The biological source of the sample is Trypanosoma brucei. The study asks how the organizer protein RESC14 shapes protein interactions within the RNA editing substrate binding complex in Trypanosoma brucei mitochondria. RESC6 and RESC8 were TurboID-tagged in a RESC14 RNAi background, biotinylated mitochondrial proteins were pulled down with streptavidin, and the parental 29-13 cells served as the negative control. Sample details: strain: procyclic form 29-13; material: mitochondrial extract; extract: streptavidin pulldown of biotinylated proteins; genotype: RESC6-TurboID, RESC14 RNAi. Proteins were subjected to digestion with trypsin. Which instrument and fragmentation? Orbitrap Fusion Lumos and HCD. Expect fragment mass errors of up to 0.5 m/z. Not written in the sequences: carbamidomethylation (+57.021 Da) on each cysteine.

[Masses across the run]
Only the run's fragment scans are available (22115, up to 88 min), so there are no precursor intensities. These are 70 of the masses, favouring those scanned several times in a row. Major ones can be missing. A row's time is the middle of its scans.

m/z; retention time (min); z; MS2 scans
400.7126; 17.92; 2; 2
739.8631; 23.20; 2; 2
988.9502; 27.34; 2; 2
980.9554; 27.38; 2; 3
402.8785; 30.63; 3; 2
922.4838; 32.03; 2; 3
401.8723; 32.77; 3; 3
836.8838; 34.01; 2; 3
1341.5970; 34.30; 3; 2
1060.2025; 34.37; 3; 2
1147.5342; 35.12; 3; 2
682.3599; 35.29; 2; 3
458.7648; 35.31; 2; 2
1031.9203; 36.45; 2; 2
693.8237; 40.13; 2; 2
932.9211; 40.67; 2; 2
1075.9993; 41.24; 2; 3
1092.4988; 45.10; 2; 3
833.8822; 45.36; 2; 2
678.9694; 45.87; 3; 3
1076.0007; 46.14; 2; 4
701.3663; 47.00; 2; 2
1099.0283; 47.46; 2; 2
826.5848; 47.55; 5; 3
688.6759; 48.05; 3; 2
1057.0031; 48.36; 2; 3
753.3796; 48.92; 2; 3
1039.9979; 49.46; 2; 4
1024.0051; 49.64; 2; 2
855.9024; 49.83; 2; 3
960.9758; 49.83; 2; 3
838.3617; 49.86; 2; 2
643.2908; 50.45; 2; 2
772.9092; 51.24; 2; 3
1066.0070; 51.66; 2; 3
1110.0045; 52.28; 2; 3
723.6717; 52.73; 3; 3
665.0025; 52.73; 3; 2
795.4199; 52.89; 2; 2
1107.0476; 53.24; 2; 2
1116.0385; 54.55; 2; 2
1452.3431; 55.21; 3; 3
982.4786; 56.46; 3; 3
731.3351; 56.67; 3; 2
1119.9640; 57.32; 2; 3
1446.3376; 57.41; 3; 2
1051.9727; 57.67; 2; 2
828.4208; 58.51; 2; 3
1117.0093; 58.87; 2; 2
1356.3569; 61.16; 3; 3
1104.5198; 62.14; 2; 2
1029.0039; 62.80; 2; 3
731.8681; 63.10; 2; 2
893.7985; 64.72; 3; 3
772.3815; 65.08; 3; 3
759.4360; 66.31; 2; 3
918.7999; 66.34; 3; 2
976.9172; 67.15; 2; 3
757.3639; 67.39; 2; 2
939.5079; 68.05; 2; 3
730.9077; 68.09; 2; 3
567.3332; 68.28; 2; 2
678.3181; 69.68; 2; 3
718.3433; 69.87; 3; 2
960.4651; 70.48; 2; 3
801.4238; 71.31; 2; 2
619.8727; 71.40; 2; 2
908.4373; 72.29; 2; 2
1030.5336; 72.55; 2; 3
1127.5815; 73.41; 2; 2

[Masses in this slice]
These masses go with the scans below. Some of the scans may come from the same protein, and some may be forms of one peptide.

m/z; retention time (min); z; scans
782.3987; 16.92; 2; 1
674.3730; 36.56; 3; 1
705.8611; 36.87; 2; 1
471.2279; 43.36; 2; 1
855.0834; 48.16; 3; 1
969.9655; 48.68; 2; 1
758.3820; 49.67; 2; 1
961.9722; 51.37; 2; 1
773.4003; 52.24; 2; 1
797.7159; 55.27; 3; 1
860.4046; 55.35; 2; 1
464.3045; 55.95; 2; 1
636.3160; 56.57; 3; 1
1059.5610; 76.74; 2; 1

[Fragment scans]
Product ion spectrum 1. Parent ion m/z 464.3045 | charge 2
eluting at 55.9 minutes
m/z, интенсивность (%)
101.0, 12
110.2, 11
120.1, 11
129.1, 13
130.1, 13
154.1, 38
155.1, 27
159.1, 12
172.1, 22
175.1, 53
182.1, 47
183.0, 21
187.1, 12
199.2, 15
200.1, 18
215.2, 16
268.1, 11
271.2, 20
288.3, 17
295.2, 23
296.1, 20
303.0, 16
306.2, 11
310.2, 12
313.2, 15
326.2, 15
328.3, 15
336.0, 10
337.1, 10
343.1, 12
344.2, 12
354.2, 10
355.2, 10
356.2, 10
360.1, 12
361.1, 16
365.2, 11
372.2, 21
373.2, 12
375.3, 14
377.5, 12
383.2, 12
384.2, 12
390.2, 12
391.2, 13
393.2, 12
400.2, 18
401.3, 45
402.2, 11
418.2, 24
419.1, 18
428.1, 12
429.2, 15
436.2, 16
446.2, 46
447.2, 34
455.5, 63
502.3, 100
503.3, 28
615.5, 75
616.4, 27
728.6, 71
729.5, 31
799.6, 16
Fragment ions: y1 at 175.1, y2 at 288.3, y3 at 401.3, y4 at 502.3, y5 at 615.5, y6 at 728.6, y7 at 799.6, b2 at 200.1, b3 at 313.2, y2-17 at 271.2, b2-18 at 182.1, b3-18 at 295.2, a1 at 101.0, a2 at 172.1, parent-18^2+ at 455.5, y3 13C at 402.2, y4 13C at 503.3, y5 13C at 616.4, y6 13C at 729.5
ID: QALLTLLR, probability 99%
Protein: Probable eukaryotic initiation factor 4A (Tb10.61.2130, Q388E8)

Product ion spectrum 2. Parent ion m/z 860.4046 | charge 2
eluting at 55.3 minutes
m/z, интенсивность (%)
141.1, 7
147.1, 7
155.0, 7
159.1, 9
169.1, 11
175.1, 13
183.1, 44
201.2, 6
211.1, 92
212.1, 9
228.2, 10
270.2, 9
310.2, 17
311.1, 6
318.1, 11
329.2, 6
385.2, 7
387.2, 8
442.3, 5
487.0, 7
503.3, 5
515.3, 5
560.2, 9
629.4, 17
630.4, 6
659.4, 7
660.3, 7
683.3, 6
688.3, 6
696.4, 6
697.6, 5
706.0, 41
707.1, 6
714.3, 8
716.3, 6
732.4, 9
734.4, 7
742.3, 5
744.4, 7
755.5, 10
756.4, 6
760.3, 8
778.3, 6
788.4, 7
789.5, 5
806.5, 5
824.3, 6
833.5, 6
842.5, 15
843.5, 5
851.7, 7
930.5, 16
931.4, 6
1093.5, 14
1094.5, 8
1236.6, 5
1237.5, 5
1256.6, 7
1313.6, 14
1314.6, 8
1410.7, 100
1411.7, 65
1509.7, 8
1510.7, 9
Fragment ions: y1 at 175.1, y3 at 387.2, y5 at 629.4, y6 at 744.4, y8 at 930.5, y9 at 1093.5, y10 at 1256.6, y11 at 1313.6, y12 at 1410.7, y12^2+ at 706.0, y13 at 1509.7, y13^2+ at 755.5, b2 at 211.1, b3 at 310.2, a2 at 183.1, parent-18^2+ at 851.7, y5 13C at 630.4, y8 13C at 931.4, y9 13C at 1094.5, y11 13C at 1314.6, y12 13C at 1411.7, y13 13C at 1510.7
ID: PIVPGYYGEDQNPDR, probability 99%
Protein: 3-methylcrotonyl-CoA carboxylase, putative (Tb08.10K10.840, Q57YQ4)

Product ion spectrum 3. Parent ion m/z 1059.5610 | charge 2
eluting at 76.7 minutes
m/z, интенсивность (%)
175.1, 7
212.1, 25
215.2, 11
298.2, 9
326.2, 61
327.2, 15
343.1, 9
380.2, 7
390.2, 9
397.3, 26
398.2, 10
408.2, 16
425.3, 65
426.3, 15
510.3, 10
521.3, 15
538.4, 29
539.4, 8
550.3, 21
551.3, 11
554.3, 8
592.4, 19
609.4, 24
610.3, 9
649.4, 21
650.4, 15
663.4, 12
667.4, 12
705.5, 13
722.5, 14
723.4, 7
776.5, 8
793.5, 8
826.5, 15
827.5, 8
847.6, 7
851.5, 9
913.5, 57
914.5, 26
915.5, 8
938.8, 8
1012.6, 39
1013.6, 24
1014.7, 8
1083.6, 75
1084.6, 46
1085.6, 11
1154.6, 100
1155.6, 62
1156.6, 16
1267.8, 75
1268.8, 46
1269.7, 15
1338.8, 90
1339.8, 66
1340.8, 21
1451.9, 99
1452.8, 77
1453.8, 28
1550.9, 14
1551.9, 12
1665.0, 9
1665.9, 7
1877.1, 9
Fragment ions: y1 at 175.1, y3 at 390.2, y5 at 663.4, y6 at 826.5, y7 at 913.5, y8 at 1012.6, y9 at 1083.6, y10 at 1154.6, y11 at 1267.8, y12 at 1338.8, y13 at 1451.9, y14 at 1550.9, y15 at 1665.0, y17^2+ at 938.8, b6 at 667.4, b8 at 851.5, b6-18 at 649.4, a2 at 215.2, y4 or b5-18 at 550.3, y6 13C at 827.5, y7 13C at 914.5, y8 13C at 1013.6, y9 13C at 1084.6, y10 13C at 1155.6, y11 13C at 1268.8, y12 13C at 1339.8, y13 13C at 1452.8, y15 13C at 1665.9
ID: EIPNNVLALAAVSYLCSQR, probability 99%
Protein: 3-methylcrotonyl-CoA carboxylase, putative (Tb08.10K10.840, Q57YQ4)

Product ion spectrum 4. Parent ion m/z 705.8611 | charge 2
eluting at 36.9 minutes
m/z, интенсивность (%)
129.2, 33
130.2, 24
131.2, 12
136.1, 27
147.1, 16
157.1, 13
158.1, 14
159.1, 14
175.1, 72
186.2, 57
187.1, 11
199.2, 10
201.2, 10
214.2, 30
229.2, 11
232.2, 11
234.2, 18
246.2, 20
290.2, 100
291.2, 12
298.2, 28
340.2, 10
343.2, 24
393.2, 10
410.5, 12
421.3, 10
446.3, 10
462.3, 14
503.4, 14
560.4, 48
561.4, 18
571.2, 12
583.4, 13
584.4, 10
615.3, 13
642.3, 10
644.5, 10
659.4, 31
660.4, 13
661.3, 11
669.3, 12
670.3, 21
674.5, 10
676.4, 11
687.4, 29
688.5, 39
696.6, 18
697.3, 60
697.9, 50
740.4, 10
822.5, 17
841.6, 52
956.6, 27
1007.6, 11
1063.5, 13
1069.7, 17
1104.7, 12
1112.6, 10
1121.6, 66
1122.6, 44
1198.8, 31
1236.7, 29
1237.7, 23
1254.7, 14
Fragment ions: y1 at 175.1, y2 at 290.2, y10 at 1254.7, b9 at 1121.6, b10 at 1236.7, y1-18 at 157.1, y1-17 at 158.1, b3-17 at 340.2, b9-17 at 1104.7, a1 at 129.2, parent-18^2+ at 697.3, b9 13C at 1122.6, b10 13C at 1237.7
ID: REAINFFKDDR, probability 98%
Protein: 3-methylcrotonyl-CoA carboxylase, putative (Tb08.10K10.840, Q57YQ4)

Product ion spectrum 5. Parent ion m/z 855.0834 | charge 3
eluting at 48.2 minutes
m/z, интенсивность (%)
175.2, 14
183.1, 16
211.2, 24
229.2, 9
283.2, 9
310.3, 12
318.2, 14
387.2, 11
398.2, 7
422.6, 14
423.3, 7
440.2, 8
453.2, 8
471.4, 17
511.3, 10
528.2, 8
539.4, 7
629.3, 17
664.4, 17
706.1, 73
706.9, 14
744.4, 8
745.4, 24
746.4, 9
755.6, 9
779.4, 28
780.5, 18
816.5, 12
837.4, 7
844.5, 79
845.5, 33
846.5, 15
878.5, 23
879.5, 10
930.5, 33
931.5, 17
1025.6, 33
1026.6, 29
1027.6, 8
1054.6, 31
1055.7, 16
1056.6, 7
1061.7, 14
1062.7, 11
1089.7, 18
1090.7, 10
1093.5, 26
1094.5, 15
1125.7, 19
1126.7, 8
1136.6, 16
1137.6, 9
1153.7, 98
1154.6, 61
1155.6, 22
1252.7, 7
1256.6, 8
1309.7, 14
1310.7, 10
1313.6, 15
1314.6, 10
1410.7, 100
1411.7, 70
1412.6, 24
Relative to scan 2, the neutral mass is about 843.43 Da heavier. Recurring here: that scan's y6, y8, y9, y10, y11, y12, y12^2+ and y13^2+. Moved by the same mass: that scan's b2 to 1054.6 (b10 here), b3 to 1153.7 (b11 here).
Fragment ions: y1 at 175.2, y3 at 387.2, y5 at 629.3, y6 at 744.4, y8 at 930.5, y9 at 1093.5, y10 at 1256.6, y11 at 1313.6, y12 at 1410.7, y12^2+ at 706.1, y13^2+ at 755.6, b7 at 745.4, b8 at 844.5, b9^2+ at 471.4, b10 at 1054.6, b11 at 1153.7, a8 at 816.5, b4-18 or b10^2+ at 528.2, b7 13C at 746.4, b8 13C at 845.5, y8 13C at 931.5, b10 13C at 1055.7, y9 13C at 1094.5, b11 13C at 1154.6, y11 13C at 1314.6, y12 13C at 1411.7
ID: RIM[Oxidation]EAAGVPIVPGYYGEDQNPDR, probability 99%
Protein: 3-methylcrotonyl-CoA carboxylase, putative (Tb08.10K10.840, Q57YQ4)

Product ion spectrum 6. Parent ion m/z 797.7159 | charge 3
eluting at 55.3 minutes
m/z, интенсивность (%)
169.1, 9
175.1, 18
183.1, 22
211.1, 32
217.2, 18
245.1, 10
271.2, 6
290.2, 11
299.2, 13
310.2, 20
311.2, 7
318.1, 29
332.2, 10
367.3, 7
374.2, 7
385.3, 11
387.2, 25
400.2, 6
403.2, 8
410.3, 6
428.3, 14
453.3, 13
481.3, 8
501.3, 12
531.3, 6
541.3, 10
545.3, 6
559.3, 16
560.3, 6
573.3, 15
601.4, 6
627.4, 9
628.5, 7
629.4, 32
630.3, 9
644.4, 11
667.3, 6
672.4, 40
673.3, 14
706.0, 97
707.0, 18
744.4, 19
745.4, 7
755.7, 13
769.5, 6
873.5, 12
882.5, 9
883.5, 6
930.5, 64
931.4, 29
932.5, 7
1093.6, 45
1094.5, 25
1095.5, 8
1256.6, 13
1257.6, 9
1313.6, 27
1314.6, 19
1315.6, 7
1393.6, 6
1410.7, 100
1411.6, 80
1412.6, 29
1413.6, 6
Relative to scan 2, this peptide measures about 671.33 Da heavier. Recurring here: that scan's y6, y8, y9, y10, y11, y12, y12^2+ and y13^2+. Moved by the same mass: that scan's b2 to 882.5 (b9 here).
Fragment ions: y1 at 175.1, y2 at 290.2, y3 at 387.2, y4 at 501.3, y5 at 629.4, y6 at 744.4, y7 at 873.5, y8 at 930.5, y9 at 1093.6, y10 at 1256.6, y11 at 1313.6, y12 at 1410.7, y12^2+ at 706.0, y13^2+ at 755.7, b2 at 245.1, b3 at 374.2, b6 at 573.3, b7 at 672.4, b8 at 769.5, b8^2+ at 385.3, b9 at 882.5, y12-17 at 1393.6, b12-18^2+ at 559.3, a2 at 217.2, a6 at 545.3, a7 at 644.4, y5 13C at 630.3, b7 13C at 673.3, y6 13C at 745.4, y8 13C at 931.4, y9 13C at 1094.5, y10 13C at 1257.6, y11 13C at 1314.6, y12 13C at 1411.6
ID: IMEAAGVPIVPGYYGEDQNPDR, probability 99%
Protein: 3-methylcrotonyl-CoA carboxylase, putative (Tb08.10K10.840, Q57YQ4)

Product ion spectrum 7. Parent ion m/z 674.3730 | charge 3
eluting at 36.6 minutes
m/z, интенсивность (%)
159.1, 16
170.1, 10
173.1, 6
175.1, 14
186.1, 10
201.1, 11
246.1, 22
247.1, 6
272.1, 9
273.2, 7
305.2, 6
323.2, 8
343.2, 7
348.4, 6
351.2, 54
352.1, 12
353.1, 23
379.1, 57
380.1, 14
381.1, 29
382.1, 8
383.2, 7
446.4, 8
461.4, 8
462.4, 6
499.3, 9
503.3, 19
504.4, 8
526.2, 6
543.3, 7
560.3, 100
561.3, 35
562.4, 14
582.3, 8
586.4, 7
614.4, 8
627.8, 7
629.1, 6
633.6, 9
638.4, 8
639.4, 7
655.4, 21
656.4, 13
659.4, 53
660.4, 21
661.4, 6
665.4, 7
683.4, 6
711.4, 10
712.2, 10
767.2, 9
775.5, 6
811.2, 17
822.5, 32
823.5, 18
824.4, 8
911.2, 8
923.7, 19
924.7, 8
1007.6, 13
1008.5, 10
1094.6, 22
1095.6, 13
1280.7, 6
Fragment ions: y1 at 175.1, y4 at 499.3, y5 at 614.4, y8 at 923.7, y9^2+ at 526.2, y9^3+ at 351.2, y11^2+ at 633.6, y13^2+ at 711.4, y14^2+ at 775.5, y15^2+ at 811.2, y17^2+ at 911.2, b2 at 201.1, b6-18 at 582.3, a2 at 173.1, y2 or b3 at 272.1, y8 13C at 924.7
ID: EAAEAQGVVDKPLVDVKPR, probability 90%
Protein: Uncharacterized protein (Tb07.22O10.380, Q57XN5)

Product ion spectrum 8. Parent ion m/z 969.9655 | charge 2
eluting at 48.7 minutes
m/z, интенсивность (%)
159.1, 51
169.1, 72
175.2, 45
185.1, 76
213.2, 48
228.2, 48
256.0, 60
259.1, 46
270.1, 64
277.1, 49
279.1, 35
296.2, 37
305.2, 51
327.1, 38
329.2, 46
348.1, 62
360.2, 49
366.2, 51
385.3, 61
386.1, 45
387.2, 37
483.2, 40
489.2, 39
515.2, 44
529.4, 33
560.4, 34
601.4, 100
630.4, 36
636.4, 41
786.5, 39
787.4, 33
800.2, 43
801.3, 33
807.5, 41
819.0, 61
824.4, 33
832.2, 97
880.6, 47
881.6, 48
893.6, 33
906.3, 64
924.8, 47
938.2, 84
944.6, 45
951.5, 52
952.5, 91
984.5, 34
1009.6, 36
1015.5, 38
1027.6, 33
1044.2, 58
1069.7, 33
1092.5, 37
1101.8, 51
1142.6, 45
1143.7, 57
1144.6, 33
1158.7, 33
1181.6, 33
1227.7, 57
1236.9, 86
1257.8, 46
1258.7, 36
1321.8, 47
Fragment ions: y3 at 305.2, y7 at 807.5, y8 at 944.6, y11 at 1321.8, b2 at 213.2, b3 at 360.2, b4 at 489.2, a2 at 185.1
ID: IVM[Oxidation]EETEFHLM[Oxidation]LESAK, probability 90%
Protein: 3-methylcrotonyl-CoA carboxylase, putative (Tb08.10K10.840, Q57YQ4)

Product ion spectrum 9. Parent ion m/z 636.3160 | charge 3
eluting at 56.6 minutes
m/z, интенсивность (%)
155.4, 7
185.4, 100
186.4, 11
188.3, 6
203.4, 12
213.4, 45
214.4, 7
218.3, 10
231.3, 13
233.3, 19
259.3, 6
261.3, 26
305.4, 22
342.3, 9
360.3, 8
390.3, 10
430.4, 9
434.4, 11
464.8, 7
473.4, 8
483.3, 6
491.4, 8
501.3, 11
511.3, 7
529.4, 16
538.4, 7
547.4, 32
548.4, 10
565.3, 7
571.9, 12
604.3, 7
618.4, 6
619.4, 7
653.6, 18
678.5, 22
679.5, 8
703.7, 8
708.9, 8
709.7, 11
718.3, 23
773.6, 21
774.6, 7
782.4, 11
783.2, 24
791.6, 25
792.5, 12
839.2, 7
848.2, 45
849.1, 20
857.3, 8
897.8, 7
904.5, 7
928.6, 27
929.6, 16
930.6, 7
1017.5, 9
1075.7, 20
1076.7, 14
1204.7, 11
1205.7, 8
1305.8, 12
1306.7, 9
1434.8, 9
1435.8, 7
Fragment ions: y2 at 218.3, y3 at 305.4, y4 at 434.4, y5 at 547.4, y6 at 678.5, y7 at 791.6, y8 at 928.6, y8^2+ at 464.8, y9 at 1075.7, y9^2+ at 538.4, y10 at 1204.7, y11 at 1305.8, y11^2+ at 653.6, y12 at 1434.8, y12^2+ at 718.3, y13^2+ at 782.4, y14^2+ at 848.2, y15^2+ at 897.8, b2 at 213.4, b4 at 473.4, y12-18^2+ at 708.9, y14-18^2+ at 839.2, a2 at 185.4, y5-18 or y9-18^2+ at 529.4, y13-18^2+ or y7-18 at 773.6, y5 13C at 548.4, y6 13C at 679.5, y7 13C at 792.5, y8 13C at 929.6, y9 13C at 1076.7, y10 13C at 1205.7, y11 13C at 1306.7, y12 13C at 1435.8
ID: IVMEETEFHLMLESAK, probability 99%
Protein: 3-methylcrotonyl-CoA carboxylase, putative (Tb08.10K10.840, Q57YQ4)

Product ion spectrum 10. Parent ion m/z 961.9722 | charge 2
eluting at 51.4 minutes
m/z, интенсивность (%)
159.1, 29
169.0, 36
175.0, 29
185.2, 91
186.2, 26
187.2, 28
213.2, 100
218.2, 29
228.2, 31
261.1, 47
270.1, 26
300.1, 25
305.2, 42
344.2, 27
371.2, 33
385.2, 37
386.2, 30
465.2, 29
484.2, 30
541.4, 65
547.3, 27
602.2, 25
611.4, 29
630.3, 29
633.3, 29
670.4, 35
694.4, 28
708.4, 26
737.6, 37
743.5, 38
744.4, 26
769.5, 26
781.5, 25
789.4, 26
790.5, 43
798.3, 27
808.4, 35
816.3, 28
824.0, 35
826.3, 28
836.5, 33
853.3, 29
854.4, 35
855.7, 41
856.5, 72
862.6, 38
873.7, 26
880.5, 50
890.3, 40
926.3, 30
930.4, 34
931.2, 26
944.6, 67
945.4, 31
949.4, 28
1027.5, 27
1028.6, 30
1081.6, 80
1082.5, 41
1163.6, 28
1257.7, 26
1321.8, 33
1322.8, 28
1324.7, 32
Relative to scan 8, the neutral mass is about 15.99 Da lighter. Recurring here: that scan's b2, y3, y8 and y11. Shifted by that mass: that scan's b3 to 344.2.
Fragment ions: y2 at 218.2, y3 at 305.2, y5 at 547.3, y6 at 694.4, y8 at 944.6, y11 at 1321.8, b2 at 213.2, b3 at 344.2, b5 at 602.2, y7-18 at 789.4, y13-18^2+ at 781.5, a2 at 185.2, y8 13C at 945.4, y11 13C at 1322.8
ID: IVMEETEFHLM[Oxidation]LESAK, probability 99%
Protein: 3-methylcrotonyl-CoA carboxylase, putative (Tb08.10K10.840, Q57YQ4)

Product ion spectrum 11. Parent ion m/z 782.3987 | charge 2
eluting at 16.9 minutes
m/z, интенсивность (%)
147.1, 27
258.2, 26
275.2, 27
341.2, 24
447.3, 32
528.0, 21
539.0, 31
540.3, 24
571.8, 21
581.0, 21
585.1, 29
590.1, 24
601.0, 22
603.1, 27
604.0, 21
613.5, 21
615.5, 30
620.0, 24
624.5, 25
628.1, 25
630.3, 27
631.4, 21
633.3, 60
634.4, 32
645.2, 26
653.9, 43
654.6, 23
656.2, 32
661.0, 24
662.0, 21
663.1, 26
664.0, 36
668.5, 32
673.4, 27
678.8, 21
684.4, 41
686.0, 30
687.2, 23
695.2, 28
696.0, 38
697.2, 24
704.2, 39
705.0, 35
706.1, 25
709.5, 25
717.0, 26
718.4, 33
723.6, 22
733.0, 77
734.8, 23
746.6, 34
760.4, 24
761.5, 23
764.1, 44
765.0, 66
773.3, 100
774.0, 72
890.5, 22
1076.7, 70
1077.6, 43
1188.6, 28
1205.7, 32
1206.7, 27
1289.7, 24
Fragment ions: y1 at 147.1, y2 at 275.2, y4 at 447.3, y6 at 633.3, y8 at 890.5, y10 at 1076.7, y10^2+ at 539.0, y11 at 1205.7, y12^2+ at 653.9, y14^2+ at 733.0, b3 at 258.2, b12 at 1188.6, b13 at 1289.7, b14^2+ at 709.5, b4-18 at 341.2, parent-18^2+ at 773.3, y6 13C at 634.4, y10 13C at 1077.6, y11 13C at 1206.7
ID: VGTTEGEEKGEATKK, probability 99%
Protein: Uncharacterized protein (Tb07.22O10.380, Q57XN5)

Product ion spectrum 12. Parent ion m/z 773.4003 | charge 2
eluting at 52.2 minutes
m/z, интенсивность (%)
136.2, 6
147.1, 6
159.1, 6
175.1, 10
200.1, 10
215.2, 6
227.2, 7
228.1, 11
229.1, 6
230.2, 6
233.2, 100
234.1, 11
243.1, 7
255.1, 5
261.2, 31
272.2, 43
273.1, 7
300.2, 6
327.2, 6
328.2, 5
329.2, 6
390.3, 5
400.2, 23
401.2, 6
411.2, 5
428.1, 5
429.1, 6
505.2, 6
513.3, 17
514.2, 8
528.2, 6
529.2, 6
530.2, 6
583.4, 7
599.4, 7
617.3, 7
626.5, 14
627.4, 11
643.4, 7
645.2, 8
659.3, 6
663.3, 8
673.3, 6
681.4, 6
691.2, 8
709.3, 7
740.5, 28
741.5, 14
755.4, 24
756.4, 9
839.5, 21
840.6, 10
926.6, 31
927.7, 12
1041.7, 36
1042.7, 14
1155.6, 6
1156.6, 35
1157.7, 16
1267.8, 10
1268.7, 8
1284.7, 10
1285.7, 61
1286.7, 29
Fragment ions: y1 at 175.1, y2 at 272.2, y3 at 400.2, y4 at 513.3, y5 at 626.5, y6 at 740.5, y7 at 839.5, y8 at 926.6, y9 at 1041.7, y10 at 1156.6, y11 at 1285.7, y11^2+ at 643.4, b2 at 261.2, b3 at 390.3, b4 at 505.2, y2-17 at 255.1, b2-18 at 243.1, a2 at 233.2, y3 13C at 401.2, y4 13C at 514.2, y6 13C at 741.5, y7 13C at 840.6, y8 13C at 927.7, y9 13C at 1042.7, y10 13C at 1157.7, y11 13C at 1286.7
ID: FIEDN[Deamidated]SVNLLQPR, probability 80%; alternatively FIEDNSVN[Deamidated]LLQPR, probability 10%
Protein: 3-methylcrotonyl-CoA carboxylase, putative (Tb08.10K10.840, Q57YQ4)

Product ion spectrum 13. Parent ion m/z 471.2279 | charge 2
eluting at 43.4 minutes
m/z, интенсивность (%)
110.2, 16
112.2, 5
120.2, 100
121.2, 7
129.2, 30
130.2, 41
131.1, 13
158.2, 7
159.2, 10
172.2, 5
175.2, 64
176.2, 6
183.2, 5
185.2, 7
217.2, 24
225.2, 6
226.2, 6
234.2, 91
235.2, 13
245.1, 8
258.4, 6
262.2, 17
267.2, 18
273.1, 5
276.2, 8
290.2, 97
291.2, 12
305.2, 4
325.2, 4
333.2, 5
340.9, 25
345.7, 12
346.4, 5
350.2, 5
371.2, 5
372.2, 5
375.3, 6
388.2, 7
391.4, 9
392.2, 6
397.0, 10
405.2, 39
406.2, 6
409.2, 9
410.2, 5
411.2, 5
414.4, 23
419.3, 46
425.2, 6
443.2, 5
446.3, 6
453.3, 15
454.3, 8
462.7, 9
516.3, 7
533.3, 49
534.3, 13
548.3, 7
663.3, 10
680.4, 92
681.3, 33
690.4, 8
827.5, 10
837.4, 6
Fragment ions: y1 at 175.2, y2 at 290.2, y3 at 405.2, y4 at 533.3, y4^2+ at 267.2, y5 at 680.4, y5^2+ at 340.9, y6 at 827.5, y6^2+ at 414.4, b2 at 262.2, b3 at 409.2, y1-17 at 158.2, y2-17 at 273.1, y3-17 at 388.2, y4-17 at 516.3, y5-17 at 663.3, b2-17 at 245.1, b3-18 at 391.4, a2 at 234.2, imm F at 120.2, y3 13C at 406.2, y4 13C at 534.3, y5 13C at 681.3
ID: NFFKDDR, probability 99%
Protein: 3-methylcrotonyl-CoA carboxylase, putative (Tb08.10K10.840, Q57YQ4)

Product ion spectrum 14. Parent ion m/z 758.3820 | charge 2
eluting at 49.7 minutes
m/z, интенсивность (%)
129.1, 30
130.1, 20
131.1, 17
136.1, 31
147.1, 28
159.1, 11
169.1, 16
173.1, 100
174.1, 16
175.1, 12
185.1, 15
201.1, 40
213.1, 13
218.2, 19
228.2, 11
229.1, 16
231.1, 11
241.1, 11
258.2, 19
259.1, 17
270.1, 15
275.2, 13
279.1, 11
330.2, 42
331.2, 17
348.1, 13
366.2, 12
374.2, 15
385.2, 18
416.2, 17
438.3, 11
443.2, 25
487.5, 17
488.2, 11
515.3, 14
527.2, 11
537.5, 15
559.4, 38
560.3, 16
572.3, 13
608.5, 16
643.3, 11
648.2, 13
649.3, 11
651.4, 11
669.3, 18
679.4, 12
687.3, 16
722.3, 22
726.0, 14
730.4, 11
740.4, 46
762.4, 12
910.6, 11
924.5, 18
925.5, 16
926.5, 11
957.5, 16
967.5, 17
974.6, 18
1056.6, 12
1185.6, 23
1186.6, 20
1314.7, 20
Fragment ions: y1 at 147.1, y2 at 218.2, y5 at 559.4, y8 at 974.6, y9^2+ at 537.5, b2 at 231.1, b3 at 330.2, b4 at 443.2, b6 at 679.4, b8 at 957.5, b10 at 1185.6, y1-18 at 129.1, y2-17 at 201.1, y9-17 at 1056.6, b2-18 at 213.1, imm Y at 136.1, y5 13C at 560.3
ID: DDVLVHYDPMIAK, probability 99%
Protein: 3-methylcrotonyl-CoA carboxylase, putative (Tb08.10K10.840, Q57YQ4)

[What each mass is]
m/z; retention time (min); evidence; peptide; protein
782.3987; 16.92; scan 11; VGTTEGEEKGEATKK; Tb07.22O10.380
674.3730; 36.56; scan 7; EAAEAQGVVDKPLVDVKPR; Tb07.22O10.380
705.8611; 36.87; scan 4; REAINFFKDDR; Tb08.10K10.840
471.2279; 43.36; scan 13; NFFKDDR; Tb08.10K10.840
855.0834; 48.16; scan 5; RIM[Oxidation]EAAGVPIVPGYYGEDQNPDR; Tb08.10K10.840
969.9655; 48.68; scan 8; IVM[Oxidation]EETEFHLM[Oxidation]LESAK; Tb08.10K10.840
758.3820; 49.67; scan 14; DDVLVHYDPMIAK; Tb08.10K10.840
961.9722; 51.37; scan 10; IVMEETEFHLM[Oxidation]LESAK; Tb08.10K10.840
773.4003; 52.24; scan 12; FIEDN[Deamidated]SVNLLQPR (site uncertain); Tb08.10K10.840
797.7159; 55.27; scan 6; IMEAAGVPIVPGYYGEDQNPDR; Tb08.10K10.840
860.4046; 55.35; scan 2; PIVPGYYGEDQNPDR; Tb08.10K10.840
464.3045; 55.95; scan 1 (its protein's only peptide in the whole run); QALLTLLR; Probable eukaryotic initiation factor 4A (Q388E8) (rests on one peptide)
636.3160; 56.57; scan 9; IVMEETEFHLMLESAK; Tb08.10K10.840
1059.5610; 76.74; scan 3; EIPNNVLALAAVSYLCSQR; Tb08.10K10.840

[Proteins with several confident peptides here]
- Scans 2, 3, 4, 5, 6, 8, 9, 10, 12, 13 and 14: 9 peptides of 3-methylcrotonyl-CoA carboxylase, putative (Tb08.10K10.840, Q57YQ4). These scans cover residues 131-153, 180-206, 397-409 and 461-492 of its 678 residues.
- Scans 7 and 11: 2 peptides of Uncharacterized protein (Tb07.22O10.380, Q57XN5). These scans cover residues 658-672 and 767-785 of its 951 residues.